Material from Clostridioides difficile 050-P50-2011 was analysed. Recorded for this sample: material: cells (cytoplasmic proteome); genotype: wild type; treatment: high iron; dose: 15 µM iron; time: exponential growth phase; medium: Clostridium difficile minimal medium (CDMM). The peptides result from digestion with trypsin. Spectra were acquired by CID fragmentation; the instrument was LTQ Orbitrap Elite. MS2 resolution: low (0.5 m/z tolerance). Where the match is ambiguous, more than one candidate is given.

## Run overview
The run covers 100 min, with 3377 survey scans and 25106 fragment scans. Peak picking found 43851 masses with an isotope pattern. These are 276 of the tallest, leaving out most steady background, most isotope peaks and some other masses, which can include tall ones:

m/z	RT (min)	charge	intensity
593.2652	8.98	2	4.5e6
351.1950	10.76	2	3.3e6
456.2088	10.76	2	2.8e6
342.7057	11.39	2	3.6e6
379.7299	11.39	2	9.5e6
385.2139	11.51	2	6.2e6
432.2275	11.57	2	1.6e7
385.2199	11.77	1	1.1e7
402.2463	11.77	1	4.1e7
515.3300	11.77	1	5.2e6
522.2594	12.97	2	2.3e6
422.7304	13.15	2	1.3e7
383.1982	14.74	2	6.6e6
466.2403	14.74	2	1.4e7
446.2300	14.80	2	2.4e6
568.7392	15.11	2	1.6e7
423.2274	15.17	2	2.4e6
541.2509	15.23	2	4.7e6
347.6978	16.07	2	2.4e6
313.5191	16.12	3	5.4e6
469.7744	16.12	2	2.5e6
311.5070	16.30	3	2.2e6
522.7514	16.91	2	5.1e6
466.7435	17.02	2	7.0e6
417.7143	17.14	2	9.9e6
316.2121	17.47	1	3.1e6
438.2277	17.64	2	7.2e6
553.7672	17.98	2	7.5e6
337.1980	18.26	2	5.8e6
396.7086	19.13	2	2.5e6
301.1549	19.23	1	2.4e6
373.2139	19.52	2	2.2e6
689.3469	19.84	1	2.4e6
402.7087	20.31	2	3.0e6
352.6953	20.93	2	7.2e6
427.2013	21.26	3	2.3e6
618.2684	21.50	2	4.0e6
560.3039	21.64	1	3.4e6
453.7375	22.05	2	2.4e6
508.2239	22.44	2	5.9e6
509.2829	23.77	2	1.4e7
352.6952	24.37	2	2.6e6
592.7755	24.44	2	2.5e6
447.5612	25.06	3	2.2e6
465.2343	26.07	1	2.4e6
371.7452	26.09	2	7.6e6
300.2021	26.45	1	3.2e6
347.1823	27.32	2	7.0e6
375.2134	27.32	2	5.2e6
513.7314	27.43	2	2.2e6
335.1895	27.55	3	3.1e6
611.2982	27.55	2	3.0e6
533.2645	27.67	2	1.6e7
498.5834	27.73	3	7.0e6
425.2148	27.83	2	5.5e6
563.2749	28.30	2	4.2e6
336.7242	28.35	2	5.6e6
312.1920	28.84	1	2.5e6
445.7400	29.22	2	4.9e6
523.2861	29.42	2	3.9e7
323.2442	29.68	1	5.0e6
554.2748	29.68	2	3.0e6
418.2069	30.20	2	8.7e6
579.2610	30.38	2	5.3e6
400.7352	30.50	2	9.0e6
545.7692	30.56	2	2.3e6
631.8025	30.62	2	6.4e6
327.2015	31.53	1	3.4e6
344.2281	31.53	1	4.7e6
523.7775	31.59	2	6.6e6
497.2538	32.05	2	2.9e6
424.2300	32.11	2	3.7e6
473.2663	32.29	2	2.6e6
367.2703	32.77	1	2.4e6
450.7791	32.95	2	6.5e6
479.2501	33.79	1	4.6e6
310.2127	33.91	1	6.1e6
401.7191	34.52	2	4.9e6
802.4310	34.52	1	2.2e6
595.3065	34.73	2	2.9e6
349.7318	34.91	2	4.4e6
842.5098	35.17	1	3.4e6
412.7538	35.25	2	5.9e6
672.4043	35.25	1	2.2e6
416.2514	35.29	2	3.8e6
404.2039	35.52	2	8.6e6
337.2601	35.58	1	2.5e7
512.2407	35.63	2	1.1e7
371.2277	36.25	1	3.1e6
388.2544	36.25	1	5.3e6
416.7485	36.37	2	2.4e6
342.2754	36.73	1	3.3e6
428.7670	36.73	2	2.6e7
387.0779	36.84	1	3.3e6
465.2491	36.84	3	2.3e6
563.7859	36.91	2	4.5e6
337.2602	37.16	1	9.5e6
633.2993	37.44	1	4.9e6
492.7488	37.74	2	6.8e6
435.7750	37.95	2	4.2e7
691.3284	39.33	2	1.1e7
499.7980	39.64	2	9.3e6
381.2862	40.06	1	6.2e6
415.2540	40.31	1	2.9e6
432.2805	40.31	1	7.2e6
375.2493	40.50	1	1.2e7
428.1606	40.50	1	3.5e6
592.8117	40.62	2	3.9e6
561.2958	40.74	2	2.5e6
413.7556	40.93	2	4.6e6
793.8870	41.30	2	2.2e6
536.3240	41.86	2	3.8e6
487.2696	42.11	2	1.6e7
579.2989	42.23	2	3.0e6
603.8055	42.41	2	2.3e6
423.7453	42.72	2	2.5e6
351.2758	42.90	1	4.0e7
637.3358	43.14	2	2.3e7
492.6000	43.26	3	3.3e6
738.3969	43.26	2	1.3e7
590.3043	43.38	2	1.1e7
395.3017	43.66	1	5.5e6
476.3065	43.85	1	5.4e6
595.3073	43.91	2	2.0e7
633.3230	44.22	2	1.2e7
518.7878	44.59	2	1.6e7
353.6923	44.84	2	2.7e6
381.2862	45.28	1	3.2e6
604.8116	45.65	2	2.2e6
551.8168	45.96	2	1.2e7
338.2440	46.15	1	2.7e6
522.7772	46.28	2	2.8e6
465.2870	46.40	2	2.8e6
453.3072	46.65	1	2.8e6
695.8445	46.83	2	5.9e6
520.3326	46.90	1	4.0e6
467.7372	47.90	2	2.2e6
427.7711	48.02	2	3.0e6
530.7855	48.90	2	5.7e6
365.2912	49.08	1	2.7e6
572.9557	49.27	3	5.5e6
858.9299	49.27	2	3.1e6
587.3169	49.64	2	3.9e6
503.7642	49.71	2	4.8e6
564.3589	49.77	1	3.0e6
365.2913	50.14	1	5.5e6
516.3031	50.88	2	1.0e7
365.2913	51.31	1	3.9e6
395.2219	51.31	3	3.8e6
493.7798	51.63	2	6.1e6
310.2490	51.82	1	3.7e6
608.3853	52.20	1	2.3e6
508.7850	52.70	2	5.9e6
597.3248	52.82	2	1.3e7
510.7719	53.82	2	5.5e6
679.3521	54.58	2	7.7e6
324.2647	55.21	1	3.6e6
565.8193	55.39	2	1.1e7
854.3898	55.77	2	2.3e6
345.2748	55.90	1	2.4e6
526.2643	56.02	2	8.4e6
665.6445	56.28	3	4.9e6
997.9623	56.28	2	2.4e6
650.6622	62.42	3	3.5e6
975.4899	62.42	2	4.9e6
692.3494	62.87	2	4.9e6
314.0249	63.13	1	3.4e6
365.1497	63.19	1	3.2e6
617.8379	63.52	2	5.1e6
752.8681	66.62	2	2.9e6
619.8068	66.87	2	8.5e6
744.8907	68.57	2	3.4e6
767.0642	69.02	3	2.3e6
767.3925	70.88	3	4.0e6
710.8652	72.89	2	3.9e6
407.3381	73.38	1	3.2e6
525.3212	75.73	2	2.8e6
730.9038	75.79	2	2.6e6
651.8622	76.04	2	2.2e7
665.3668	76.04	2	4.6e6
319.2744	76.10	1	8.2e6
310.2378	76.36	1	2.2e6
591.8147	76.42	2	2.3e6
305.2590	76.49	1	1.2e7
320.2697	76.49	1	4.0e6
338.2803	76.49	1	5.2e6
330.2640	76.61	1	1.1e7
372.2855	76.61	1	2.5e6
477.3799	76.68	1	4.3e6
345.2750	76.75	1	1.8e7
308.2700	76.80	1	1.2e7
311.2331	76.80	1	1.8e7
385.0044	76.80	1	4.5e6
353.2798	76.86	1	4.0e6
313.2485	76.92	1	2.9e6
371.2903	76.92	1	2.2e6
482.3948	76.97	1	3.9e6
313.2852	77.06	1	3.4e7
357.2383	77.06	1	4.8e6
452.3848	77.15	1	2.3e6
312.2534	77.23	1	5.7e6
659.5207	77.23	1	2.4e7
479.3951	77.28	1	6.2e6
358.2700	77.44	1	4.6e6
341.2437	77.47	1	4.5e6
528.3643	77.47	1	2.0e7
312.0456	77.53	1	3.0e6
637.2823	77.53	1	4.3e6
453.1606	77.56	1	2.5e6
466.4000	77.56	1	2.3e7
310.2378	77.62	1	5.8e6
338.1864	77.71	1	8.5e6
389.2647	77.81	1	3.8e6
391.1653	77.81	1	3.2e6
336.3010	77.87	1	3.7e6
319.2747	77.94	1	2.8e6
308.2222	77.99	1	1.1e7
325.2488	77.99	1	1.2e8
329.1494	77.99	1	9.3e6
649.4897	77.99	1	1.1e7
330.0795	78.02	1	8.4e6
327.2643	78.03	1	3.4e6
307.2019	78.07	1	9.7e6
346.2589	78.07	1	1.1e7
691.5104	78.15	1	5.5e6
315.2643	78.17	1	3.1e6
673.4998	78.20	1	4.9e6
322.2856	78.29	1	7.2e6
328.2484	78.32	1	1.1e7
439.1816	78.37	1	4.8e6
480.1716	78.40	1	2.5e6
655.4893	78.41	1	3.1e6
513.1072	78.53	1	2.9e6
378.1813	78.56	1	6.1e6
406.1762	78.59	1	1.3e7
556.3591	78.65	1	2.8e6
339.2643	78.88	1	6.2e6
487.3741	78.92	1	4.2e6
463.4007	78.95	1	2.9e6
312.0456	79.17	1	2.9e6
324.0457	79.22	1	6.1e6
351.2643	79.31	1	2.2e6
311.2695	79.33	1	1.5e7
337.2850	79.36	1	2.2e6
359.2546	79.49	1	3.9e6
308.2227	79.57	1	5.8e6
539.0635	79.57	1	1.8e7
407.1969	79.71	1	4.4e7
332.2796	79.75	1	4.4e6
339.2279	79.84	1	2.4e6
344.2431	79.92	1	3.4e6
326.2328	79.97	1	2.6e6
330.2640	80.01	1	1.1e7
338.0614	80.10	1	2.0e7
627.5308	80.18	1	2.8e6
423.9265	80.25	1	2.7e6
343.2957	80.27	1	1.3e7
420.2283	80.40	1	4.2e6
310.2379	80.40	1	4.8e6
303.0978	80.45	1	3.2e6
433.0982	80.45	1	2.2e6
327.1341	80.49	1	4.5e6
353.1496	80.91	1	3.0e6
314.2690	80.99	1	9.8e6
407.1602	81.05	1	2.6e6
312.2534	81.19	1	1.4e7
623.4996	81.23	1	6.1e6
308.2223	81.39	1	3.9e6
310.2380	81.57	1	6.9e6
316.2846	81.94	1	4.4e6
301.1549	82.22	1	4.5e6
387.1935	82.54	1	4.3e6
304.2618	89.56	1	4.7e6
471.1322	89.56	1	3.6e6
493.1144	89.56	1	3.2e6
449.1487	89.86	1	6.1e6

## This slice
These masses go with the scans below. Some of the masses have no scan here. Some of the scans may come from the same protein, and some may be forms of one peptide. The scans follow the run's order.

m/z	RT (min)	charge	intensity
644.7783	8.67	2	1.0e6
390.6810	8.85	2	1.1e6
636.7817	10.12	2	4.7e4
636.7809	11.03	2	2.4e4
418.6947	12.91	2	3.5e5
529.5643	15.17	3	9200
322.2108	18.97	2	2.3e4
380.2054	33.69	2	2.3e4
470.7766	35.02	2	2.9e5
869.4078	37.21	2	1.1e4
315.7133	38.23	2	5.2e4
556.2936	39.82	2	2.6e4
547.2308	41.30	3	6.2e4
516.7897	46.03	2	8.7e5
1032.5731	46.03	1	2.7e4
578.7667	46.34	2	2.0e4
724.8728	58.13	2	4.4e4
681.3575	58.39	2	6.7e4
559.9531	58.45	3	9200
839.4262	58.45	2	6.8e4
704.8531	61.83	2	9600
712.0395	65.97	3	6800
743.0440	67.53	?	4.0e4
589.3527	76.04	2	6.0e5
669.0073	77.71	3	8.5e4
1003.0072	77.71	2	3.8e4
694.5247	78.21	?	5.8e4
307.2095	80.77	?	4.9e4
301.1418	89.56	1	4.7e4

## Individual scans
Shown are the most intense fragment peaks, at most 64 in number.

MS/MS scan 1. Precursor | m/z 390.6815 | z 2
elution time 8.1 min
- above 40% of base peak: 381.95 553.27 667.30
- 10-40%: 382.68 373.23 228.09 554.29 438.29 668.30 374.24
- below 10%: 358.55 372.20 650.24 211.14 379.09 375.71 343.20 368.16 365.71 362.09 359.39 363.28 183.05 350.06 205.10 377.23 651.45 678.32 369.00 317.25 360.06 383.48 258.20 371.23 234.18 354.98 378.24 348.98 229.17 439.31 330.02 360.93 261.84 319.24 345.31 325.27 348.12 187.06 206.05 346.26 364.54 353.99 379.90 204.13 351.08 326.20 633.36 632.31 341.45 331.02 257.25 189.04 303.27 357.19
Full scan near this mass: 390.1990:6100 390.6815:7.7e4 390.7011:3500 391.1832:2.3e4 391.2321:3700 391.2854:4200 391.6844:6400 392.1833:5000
Matched peaks:
  234.18 y2
  438.29 y4
  553.27 y5
  667.30 y6
  228.09 b2
  343.20 b3
  650.24 y6-NH3
  211.14 b2-NH3
  372.20 a4
  381.95 precursor-H2O 2+
  439.31 y4 iso1
  554.29 y5 iso1
  668.30 y6 iso1
Peptide: INDGM[Oxidation]SK (high)

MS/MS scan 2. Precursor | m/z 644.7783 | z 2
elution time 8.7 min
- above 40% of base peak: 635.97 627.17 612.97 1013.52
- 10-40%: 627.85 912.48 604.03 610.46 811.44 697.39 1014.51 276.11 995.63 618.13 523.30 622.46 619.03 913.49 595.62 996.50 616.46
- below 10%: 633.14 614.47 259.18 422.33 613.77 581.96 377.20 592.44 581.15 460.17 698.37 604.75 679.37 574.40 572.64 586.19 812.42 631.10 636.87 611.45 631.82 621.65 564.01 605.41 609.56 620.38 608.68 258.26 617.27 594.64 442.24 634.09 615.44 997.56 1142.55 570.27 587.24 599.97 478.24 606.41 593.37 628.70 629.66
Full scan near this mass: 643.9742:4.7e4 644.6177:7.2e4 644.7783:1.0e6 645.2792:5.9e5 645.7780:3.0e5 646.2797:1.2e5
Matched peaks:
  422.33 y3
  523.30 y4
  610.46 y5
  697.39 y6
  811.44 y7
  912.48 y8
  1013.52 y9
  276.11 b2
  377.20 b3
  478.24 b4
  1142.55 b10
  259.18 b2-NH3
  460.17 b4-H2O
  574.40 b5-H2O
  635.97 precursor-H2O 2+
  611.45 y5 iso1
  698.37 y6 iso1
  812.42 y7 iso1
  913.49 y8 iso1
Peptide: M[Oxidation]QTTNSSTM[Oxidation]QK (high)

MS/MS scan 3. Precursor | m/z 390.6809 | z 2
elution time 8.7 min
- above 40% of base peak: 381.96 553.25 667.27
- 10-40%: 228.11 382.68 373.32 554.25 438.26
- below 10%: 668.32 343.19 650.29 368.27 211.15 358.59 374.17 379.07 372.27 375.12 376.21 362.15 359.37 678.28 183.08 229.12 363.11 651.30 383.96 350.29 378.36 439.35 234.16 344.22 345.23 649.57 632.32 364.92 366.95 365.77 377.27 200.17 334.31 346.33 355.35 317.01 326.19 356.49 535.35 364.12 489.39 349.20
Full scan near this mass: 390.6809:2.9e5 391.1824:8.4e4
The same precursor as scan 1. Recurring here: that scan's b2, b3, y2, y4, y5 and y6.
Matched peaks:
  234.16 y2
  438.26 y4
  553.25 y5
  667.27 y6
  228.11 b2
  343.19 b3
  650.29 y6-NH3
  211.15 b2-NH3
  381.96 precursor-H2O 2+
  439.35 y4 iso1
  554.25 y5 iso1
  651.30 y6-NH3 iso1
  668.32 y6 iso1
Peptide: INDGM[Oxidation]SK (high)

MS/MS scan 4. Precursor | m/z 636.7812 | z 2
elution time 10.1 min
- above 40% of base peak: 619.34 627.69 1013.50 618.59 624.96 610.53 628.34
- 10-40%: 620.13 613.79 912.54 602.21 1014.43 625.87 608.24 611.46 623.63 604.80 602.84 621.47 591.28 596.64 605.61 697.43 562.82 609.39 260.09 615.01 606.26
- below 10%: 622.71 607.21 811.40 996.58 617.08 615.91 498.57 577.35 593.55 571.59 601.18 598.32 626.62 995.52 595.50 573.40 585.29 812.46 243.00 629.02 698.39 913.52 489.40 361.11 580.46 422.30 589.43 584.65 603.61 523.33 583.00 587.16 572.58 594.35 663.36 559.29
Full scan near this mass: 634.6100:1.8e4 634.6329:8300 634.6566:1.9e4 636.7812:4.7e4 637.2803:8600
Against scan 2, this peptide measures about 15.99 Da lighter. Recurring here: that scan's y3, y4, y5, y6, y7, y8 and y9. Shifted by that mass: that scan's b2 to 260.09, b3 to 361.11.
Matched peaks:
  422.30 y3
  523.33 y4
  610.53 y5
  697.43 y6
  811.40 y7
  912.54 y8
  1013.50 y9
  571.59 y10 2+
  260.09 b2
  361.11 b3
  663.36 b6
  995.52 y9-H2O
  996.58 y9-NH3
  559.29 b5-NH3
  627.69 precursor-H2O 2+
  611.46 y5 iso1
  698.39 y6 iso1
  812.46 y7 iso1
  913.52 y8 iso1
  1014.43 y9 iso1
Peptide: MQTTNSSTM[Oxidation]QK (high)

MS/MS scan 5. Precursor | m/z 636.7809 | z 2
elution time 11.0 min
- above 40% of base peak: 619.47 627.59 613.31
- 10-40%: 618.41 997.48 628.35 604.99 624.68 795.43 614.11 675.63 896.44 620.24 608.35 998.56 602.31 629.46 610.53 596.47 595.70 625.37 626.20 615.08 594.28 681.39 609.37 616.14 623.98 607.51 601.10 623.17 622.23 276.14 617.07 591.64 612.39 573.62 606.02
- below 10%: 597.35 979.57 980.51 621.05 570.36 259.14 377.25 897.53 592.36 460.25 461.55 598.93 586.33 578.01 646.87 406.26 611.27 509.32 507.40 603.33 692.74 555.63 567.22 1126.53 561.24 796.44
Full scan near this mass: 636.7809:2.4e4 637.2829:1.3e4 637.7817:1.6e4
Relative to scan 2, the neutral mass is about 15.99 Da lighter. The peaks in common include scan 2's b2 and b3. Shifted by that mass: scan 2's b10 to 1126.53, y3 to 406.26, y4 to 507.40, y5 to 594.28, y6 to 681.39.
Matched peaks:
  406.26 y3
  507.40 y4
  594.28 y5
  681.39 y6
  795.43 y7
  896.44 y8
  997.48 y9
  276.14 b2
  377.25 b3
  592.36 b5
  1126.53 b10
  259.14 b2-NH3
  460.25 b4-H2O
  627.59 precursor-H2O 2+
  796.44 y7 iso1
  897.53 y8 iso1
  998.56 y9 iso1
Peptide: M[Oxidation]QTTNSSTMQK (high)

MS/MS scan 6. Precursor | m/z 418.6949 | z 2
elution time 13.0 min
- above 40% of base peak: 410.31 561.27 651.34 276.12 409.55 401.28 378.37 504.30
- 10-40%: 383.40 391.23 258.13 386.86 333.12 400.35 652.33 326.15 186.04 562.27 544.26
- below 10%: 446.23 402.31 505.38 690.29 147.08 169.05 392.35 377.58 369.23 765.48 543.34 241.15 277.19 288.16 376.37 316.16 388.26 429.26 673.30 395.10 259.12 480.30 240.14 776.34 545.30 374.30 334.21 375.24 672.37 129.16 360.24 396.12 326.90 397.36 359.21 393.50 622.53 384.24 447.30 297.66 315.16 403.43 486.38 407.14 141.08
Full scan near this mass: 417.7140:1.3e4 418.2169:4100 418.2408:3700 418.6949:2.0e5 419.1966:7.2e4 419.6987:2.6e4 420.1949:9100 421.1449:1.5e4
Matched peaks:
  147.08 y1
  276.12 y2
  391.23 y3
  504.30 y4
  651.34 y5
  326.15 y5 2+
  383.40 y6 2+
  186.04 b2
  333.12 b3
  446.23 b4
  561.27 b5
  690.29 b6
  129.16 y1-H2O
  258.13 y2-H2O
  169.05 b2-NH3
  315.16 b3-H2O
  316.16 b3-NH3
  429.26 b4-NH3
  544.26 b5-NH3
  672.37 b6-H2O
  673.30 b6-NH3
  409.55 precursor-H2O 2+
  392.35 y3 iso1
  447.30 b4 iso1
  505.38 y4 iso1
  545.30 b5-NH3 iso1
  562.27 b5 iso1
  652.33 y5 iso1
Peptide: ANM[Oxidation]LDEK (medium) or NAM[Oxidation]LDEK (very low)
The fragments do not clearly separate these candidates.

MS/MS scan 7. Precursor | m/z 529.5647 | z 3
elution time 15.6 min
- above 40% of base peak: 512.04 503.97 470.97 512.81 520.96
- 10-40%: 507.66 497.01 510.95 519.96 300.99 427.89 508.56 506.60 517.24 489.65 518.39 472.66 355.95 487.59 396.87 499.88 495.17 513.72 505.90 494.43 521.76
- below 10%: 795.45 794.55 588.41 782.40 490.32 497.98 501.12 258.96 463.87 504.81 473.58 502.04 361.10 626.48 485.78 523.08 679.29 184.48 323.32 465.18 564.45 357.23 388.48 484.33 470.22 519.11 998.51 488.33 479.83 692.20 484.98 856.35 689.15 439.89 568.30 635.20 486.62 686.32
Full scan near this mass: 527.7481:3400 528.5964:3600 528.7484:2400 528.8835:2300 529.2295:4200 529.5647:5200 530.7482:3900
Matched peaks: -
Peptide: no confident match

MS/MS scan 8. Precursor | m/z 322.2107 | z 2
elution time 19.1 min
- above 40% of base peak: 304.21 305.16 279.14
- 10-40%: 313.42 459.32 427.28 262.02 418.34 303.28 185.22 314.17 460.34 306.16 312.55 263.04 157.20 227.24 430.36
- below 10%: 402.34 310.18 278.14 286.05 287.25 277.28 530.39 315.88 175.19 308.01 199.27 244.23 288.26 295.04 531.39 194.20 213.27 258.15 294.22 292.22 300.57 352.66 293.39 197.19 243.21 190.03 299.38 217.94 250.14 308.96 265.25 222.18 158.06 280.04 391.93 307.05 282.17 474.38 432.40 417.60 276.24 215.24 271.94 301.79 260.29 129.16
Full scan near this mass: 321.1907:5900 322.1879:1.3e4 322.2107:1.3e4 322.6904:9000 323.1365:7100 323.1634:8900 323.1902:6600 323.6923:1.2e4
Matched peaks: -
Peptide: no reliable match

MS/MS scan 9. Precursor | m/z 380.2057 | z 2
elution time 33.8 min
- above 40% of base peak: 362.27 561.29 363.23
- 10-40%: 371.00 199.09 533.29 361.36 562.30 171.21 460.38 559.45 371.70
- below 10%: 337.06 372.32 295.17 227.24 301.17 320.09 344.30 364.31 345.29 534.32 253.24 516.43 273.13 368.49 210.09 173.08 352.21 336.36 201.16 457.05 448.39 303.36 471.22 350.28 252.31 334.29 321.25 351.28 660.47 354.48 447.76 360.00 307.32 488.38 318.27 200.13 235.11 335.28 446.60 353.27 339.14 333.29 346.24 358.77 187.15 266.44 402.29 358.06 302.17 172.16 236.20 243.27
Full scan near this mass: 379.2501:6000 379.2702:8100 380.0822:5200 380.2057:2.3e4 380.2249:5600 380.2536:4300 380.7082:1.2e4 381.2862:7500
Matched peaks: -
Peptide: none found

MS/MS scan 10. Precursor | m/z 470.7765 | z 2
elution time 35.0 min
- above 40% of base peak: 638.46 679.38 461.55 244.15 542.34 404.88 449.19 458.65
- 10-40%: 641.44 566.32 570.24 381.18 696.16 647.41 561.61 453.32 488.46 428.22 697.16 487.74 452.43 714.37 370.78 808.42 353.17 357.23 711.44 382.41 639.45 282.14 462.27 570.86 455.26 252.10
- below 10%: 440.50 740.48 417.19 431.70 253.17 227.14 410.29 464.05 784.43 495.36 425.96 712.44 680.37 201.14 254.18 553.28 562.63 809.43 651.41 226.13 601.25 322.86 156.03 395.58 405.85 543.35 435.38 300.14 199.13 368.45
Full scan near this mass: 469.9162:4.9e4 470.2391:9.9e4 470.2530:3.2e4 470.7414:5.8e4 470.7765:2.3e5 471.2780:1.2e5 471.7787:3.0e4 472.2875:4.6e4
Matched peaks:
  244.15 y2
  357.23 y3
  428.22 y4
  542.34 y5
  641.44 y6
  740.48 y7
  370.78 y7 2+
  201.14 b2
  300.14 b3
  226.13 y2-H2O
  227.14 y2-NH3
  282.14 b3-H2O
  381.18 b4-H2O
  566.32 b6-H2O
  679.38 b7-H2O
  461.55 precursor-H2O 2+
  543.35 y5 iso1
Peptide: EAVVNAIPK (high)

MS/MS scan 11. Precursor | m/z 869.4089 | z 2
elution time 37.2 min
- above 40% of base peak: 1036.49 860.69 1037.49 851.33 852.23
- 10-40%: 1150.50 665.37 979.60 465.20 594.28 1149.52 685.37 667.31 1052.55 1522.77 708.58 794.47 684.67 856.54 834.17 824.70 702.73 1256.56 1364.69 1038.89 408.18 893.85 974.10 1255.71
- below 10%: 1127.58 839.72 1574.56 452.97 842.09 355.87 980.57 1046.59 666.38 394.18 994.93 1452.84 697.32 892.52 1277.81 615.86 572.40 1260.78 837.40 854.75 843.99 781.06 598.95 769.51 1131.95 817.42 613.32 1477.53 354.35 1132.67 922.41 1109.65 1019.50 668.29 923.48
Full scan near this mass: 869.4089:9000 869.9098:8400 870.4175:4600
Matched peaks:
  408.18 y3
  465.20 y4
  594.28 y5
  665.37 y6
  794.47 y7
  922.41 y9
  979.60 y10
  1036.49 y11
  1149.52 y12
  1277.81 y13
  1364.69 y14
  1522.77 y16
  1477.53 b16
  452.97 y9-H2O 2+
  1019.50 y11-NH3
  1132.67 y12-NH3
  1260.78 y13-NH3
  572.40 b6-NH3
  685.37 b7-NH3
  856.54 b10-NH3
  1127.58 b13-NH3
  1255.71 b14-H2O
  1256.56 b14-NH3
  860.69 precursor-H2O 2+
  666.38 y6 iso1
  980.57 y10 iso1
  1037.49 y11 iso1
Peptide: QSASSQLGGGAEAEGFNK (high)

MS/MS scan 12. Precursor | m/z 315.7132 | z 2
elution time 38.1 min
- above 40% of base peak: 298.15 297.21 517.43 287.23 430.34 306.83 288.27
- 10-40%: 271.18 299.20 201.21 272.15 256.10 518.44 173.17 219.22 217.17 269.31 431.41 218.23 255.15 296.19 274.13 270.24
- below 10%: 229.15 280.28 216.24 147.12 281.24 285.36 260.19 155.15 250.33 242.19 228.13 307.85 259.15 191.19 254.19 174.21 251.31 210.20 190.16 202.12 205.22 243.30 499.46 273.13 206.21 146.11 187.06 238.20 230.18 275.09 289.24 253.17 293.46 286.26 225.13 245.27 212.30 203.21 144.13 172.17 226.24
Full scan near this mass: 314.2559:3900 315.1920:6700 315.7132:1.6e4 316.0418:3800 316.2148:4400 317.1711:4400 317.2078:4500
Matched peaks: -
Peptide: no confident match

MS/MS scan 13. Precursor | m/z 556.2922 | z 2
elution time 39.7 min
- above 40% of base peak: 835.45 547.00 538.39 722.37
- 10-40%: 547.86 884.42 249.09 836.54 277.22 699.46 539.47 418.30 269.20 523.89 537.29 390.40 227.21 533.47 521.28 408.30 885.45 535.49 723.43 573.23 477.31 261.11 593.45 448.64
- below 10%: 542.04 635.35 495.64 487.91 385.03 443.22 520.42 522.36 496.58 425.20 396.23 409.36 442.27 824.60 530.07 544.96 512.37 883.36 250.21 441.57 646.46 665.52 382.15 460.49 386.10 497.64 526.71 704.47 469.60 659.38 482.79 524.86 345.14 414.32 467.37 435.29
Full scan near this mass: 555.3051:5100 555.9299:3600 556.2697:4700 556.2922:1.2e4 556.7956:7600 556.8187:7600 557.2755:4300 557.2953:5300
Matched peaks:
  261.11 y2
  408.30 y3
  521.28 y4
  635.35 y5
  722.37 y6
  835.45 y7
  418.30 y7 2+
  277.22 b2
  390.40 b3
  477.31 b4
  249.09 a2
  547.00 precursor-H2O 2+
  723.43 y6 iso1
  836.54 y7 iso1
Peptide: YIISNIM[Oxidation]NK (fairly high)

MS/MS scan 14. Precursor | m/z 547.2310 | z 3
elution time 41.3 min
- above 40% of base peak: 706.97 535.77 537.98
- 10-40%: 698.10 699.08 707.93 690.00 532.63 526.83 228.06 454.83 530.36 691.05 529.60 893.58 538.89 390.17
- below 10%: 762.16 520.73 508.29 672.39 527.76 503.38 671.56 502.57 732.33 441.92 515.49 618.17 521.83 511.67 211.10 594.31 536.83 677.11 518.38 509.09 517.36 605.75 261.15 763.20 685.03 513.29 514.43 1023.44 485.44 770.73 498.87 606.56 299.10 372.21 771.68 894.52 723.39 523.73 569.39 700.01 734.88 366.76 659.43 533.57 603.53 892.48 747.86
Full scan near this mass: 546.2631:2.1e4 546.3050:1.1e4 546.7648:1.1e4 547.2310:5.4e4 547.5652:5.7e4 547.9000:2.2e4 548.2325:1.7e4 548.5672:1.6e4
Matched peaks: -
Peptide: unassigned

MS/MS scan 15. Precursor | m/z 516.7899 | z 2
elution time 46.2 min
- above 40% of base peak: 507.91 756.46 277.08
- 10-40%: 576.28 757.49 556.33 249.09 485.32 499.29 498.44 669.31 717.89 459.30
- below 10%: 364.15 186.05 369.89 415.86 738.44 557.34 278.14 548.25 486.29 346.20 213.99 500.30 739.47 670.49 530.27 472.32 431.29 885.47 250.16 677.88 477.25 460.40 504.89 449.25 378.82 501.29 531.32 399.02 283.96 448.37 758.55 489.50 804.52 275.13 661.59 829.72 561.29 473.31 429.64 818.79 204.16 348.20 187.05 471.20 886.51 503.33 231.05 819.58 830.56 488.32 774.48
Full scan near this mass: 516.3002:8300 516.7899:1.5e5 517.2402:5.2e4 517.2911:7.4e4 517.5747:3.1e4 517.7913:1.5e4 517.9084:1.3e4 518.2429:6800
Matched peaks:
  204.16 y2
  485.32 y5
  556.33 y6
  669.31 y7
  756.46 y8
  378.82 y8 2+
  885.47 y9
  277.08 b2
  364.15 b3
  477.25 b4
  548.25 b5
  186.05 y2-H2O
  738.44 y8-H2O
  346.20 b3-H2O
  459.30 b4-H2O
  530.27 b5-H2O
  249.09 a2
  449.25 a4
  507.91 precursor-H2O 2+
  460.40 b4-H2O iso1
  486.29 y5 iso1
  557.34 y6 iso1
  670.49 y7 iso1
  757.49 y8 iso1
Peptide: FESLAPIAGK (high)

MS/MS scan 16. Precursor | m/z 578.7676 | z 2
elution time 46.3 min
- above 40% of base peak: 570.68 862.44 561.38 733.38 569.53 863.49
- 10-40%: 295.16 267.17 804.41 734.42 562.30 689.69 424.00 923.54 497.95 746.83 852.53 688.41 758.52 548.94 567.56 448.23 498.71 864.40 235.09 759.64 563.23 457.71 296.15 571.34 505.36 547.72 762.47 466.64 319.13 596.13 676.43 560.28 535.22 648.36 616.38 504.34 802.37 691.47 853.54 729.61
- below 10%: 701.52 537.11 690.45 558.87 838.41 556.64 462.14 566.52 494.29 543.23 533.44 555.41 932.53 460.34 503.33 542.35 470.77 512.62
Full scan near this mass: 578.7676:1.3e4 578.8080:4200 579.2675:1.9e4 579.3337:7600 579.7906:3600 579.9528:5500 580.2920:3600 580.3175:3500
Matched peaks:
  319.13 y3
  448.23 y4
  561.38 y5
  676.43 y6
  733.38 y7
  862.44 y8
  505.36 y9 2+
  295.16 b2
  838.41 b7
  267.17 a2
  569.53 precursor-H2O 2+
  570.68 precursor-NH3 2+
  562.30 y5 iso1
  734.42 y7 iso1
  863.49 y8 iso1
Peptide: FFEGDIEGSR (high)

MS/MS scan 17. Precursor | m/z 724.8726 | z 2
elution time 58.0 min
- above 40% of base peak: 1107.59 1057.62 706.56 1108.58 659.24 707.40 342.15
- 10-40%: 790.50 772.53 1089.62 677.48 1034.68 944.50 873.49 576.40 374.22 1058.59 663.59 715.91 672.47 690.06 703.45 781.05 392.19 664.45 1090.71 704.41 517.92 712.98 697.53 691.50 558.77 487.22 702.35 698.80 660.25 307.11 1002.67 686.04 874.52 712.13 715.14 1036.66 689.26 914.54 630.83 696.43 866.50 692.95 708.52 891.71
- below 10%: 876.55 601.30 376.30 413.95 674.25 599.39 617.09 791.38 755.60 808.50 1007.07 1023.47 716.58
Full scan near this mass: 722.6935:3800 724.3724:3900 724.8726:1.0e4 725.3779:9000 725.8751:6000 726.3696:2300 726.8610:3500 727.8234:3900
Matched peaks:
  392.19 y4
  576.40 y6
  677.48 y7
  790.50 y8
  1107.59 y11
  342.15 b3
  659.24 b6
  772.53 b7
  873.49 b8
  944.50 b9
  1057.62 b10
  374.22 y4-H2O
  715.91 precursor-H2O 2+
  660.25 b6 iso1
  791.38 y8 iso1
  874.52 b8 iso1
  1058.59 b10 iso1
  1108.58 y11 iso1
Peptide: NQVPGYLTAIGTQS (fairly high)

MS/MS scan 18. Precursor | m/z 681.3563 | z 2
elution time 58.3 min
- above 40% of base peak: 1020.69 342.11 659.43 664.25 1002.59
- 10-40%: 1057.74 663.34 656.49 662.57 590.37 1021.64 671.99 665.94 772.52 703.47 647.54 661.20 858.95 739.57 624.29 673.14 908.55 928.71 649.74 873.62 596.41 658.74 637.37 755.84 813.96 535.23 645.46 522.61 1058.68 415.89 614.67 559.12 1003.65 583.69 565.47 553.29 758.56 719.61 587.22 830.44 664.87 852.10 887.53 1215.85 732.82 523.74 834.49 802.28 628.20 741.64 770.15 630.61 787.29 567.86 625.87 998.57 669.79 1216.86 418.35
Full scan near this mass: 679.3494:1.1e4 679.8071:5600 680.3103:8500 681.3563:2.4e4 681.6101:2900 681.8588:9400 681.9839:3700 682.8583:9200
Relative to scan 17, the neutral mass is about 87.03 Da lighter. Recurring here: scan 17's b3, b6, b7, b8 and b10. Shifted by that mass: that scan's y7 to 590.37 (y6 here), y8 to 703.47 (y7 here), y11 to 1020.69 (y10 here).
Matched peaks:
  418.35 y4
  590.37 y6
  703.47 y7
  1020.69 y10
  342.11 b3
  659.43 b6
  772.52 b7
  873.62 b8
  1057.74 b10
  1215.85 b12
  1021.64 y10 iso1
  1058.68 b10 iso1
  1216.86 b12 iso1
Peptide: NQVPGYLTAIGTQ (high)

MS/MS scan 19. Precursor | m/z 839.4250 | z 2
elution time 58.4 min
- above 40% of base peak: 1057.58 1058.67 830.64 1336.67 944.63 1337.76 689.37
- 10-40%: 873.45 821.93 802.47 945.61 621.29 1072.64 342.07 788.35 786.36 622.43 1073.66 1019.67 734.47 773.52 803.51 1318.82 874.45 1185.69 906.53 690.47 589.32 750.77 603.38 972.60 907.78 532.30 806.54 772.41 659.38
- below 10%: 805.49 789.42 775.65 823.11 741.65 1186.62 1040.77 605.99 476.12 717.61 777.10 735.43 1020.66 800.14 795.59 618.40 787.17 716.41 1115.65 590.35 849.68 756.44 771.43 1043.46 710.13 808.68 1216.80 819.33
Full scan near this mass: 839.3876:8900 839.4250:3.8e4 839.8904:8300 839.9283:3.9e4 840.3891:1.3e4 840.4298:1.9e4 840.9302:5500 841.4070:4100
Relative to scan 17, this peptide measures about 229.10 Da heavier. The peaks in common include that scan's b3, b6, b7, b8, b9 and b10. Shifted by that mass: scan 17's y4 to 621.29 (y7 here), y6 to 805.49 (y9 here), y7 to 906.53 (y10 here), y8 to 1019.67 (y11 here), y11 to 1336.67 (y14 here).
Matched peaks:
  621.29 y7
  734.47 y8
  805.49 y9
  906.53 y10
  1019.67 y11
  1336.67 y14
  342.07 b3
  659.38 b6
  772.41 b7
  873.45 b8
  944.63 b9
  1057.58 b10
  603.38 y7-H2O
  716.41 y8-H2O
  788.35 y9-NH3
  830.64 precursor-H2O 2+
  735.43 y8 iso1
  789.42 y9-NH3 iso1
  874.45 b8 iso1
  945.61 b9 iso1
  1020.66 y11 iso1
  1058.67 b10 iso1
  1337.76 y14 iso1
Peptide: NQVPGYLTAIGTQSSAA (fairly high)

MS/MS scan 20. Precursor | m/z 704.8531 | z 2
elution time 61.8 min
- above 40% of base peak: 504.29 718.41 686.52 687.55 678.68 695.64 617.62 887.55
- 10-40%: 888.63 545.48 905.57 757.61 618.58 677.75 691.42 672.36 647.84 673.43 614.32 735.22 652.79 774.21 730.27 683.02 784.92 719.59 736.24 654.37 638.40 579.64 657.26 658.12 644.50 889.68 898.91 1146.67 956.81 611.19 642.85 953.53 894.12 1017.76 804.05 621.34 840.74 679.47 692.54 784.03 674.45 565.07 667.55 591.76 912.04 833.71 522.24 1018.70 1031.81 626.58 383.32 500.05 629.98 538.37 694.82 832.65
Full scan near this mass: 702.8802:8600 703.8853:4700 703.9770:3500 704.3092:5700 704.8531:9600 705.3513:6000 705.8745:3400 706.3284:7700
Matched peaks:
  504.29 y4
  617.62 y5
  718.41 y6
  888.63 y8
  1017.76 y9
  1146.67 y10
  691.42 b6
  905.57 b8
  887.55 b8-H2O
  695.64 precursor-H2O 2+
  692.54 b6 iso1
  719.59 y6 iso1
  889.68 y8 iso1
Peptide: FDEEGITIPYPK (high)

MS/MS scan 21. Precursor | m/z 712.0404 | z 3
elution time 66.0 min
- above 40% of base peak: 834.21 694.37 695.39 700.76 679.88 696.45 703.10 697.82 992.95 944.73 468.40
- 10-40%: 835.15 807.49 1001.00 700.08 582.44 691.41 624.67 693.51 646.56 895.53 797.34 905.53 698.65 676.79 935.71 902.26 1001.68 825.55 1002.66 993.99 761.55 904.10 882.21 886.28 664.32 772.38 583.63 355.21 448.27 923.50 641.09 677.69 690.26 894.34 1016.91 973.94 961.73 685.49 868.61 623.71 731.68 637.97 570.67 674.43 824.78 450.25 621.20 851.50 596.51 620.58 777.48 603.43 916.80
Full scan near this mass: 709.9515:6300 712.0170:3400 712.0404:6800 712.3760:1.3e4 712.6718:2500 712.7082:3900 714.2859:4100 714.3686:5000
Matched peaks:
  582.44 y5
  895.53 y8
  355.21 b3
  923.50 b9
  620.58 b12 2+
  905.53 b9-H2O
  468.40 y4 or b4
  834.21 y16 2+ or b16 2+
Peptide: QILIPN[Deamidated]GSVSNDSLINYSAK (very low)

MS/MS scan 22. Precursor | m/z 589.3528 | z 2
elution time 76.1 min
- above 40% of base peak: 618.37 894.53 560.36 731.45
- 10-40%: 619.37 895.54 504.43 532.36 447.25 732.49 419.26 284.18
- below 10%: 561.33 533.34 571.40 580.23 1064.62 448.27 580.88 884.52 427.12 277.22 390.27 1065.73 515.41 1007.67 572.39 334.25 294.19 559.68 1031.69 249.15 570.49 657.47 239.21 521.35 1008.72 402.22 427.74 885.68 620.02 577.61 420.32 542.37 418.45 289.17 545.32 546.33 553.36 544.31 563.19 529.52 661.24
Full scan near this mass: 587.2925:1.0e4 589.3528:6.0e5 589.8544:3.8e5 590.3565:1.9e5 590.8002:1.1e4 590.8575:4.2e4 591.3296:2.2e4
Matched peaks:
  294.19 y2
  618.37 y6
  731.45 y7
  894.53 y8
  1007.67 y9
  504.43 y9 2+
  1064.62 y10
  284.18 b3
  447.25 b4
  560.36 b5
  657.47 b6
  884.52 b9
  1031.69 b10
  277.22 y2-NH3
  390.27 y3-NH3
  542.37 b5-H2O
  419.26 a4
  532.36 a5
  448.27 b4 iso1
  561.33 b5 iso1
  619.37 y6 iso1
  732.49 y7 iso1
  885.68 b9 iso1
  895.54 y8 iso1
  1008.72 y9 iso1
  1065.73 y10 iso1
Peptide: LGIYLPGGLFK (high)

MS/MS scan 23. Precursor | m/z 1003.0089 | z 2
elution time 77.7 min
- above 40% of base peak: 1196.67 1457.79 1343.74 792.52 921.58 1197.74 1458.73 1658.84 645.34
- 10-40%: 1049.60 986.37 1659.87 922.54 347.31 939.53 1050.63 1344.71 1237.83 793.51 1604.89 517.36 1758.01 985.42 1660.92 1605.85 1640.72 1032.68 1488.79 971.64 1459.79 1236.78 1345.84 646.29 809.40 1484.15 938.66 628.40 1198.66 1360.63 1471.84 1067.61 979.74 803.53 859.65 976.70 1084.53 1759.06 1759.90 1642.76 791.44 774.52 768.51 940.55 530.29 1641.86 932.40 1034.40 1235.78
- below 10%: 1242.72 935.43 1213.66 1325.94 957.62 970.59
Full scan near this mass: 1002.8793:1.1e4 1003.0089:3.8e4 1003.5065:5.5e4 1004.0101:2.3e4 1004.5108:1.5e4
Matched peaks:
  347.31 y3
  517.36 y5
  792.52 y7
  921.58 y8
  1049.60 y9
  1196.67 y10
  1343.74 y11
  1457.79 y12
  1604.89 y13
  859.65 y14 2+
  809.40 b7
  1084.53 b9
  1213.66 b10
  1360.63 b11
  1488.79 b12
  1658.84 b14
  1758.01 b15
  628.40 y6-NH3
  774.52 y7-H2O
  530.29 b5-H2O
  791.44 b7-H2O
  939.53 b8-NH3
  1067.61 b9-NH3
  645.34 b6-NH3 or y6
  793.51 y7 iso1
  922.54 y8 iso1
  940.55 b8-NH3 iso1
  1050.63 y9 iso1
  1197.74 y10 iso1
  1344.71 y11 iso1
  1458.73 y12 iso1
  1605.85 y13 iso1
  1659.87 b14 iso1
  1759.06 b15 iso1
Peptide: GETLFNFFQEFQGIVTK (high)

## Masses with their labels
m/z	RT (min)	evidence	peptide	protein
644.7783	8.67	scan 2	M[Oxidation]QTTNSSTM[Oxidation]QK	pbuG
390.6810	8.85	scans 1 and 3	INDGM[Oxidation]SK	sstT
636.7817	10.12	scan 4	MQTTNSSTM[Oxidation]QK	pbuG
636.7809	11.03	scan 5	M[Oxidation]QTTNSSTMQK	pbuG
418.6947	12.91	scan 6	ANM[Oxidation]LDEK (uncertain)	pbuG, if the peptide is right
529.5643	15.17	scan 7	unknown	-
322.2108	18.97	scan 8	unknown	-
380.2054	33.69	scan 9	unknown	-
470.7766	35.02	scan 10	EAVVNAIPK	pbuG
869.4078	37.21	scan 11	QSASSQLGGGAEAEGFNK	ABC transporter permease (A0A9P3TZK7)
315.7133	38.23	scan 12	unknown	-
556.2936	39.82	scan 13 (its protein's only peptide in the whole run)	YIISNIM[Oxidation]NK	Membrane protein (A0AAX3GYS4) (rests on one peptide)
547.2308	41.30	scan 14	unknown	-
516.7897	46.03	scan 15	FESLAPIAGK	pbuG
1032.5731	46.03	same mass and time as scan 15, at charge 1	FESLAPIAGK	pbuG
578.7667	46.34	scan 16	FFEGDIEGSR	a variant or close relative of dapA2
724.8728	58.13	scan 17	NQVPGYLTAIGTQS	sstT
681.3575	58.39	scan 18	NQVPGYLTAIGTQ	sstT
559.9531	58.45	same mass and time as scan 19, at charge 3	NQVPGYLTAIGTQSSAA	sstT
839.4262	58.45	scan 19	NQVPGYLTAIGTQSSAA	sstT
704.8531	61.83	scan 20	FDEEGITIPYPK	Mechanosensitive ion channel (A0A9P3TV64)
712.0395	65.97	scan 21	QILIPN[Deamidated]GSVSNDSLINYSAK (only a guess)	Mechanosensitive ion channel (A0A9P3TV64), if the peptide is right
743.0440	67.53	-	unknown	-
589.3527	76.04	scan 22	LGIYLPGGLFK	pbuG
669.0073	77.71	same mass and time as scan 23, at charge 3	GETLFNFFQEFQGIVTK	sstT
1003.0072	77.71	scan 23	GETLFNFFQEFQGIVTK	sstT
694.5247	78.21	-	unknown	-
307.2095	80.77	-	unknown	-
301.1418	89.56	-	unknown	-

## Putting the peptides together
- Scans 1, 3, 17, 18, 19 and 23: 5 peptides of Sodium:dicarboxylate symporter (sstT, A0AAX3GYN0). These scans cover residues 154-170, 240-256 and 387-393 of its 402 residues.
- Scans 2, 4, 5, 10, 15 and 22: 4 peptides of Xanthine/uracil/thiamine/ascorbate permease family protein (pbuG, A0AB74R0W3). These scans cover residues 1-11, 129-137 and 226-246 of its 458 residues. Scan 6 may belong here too.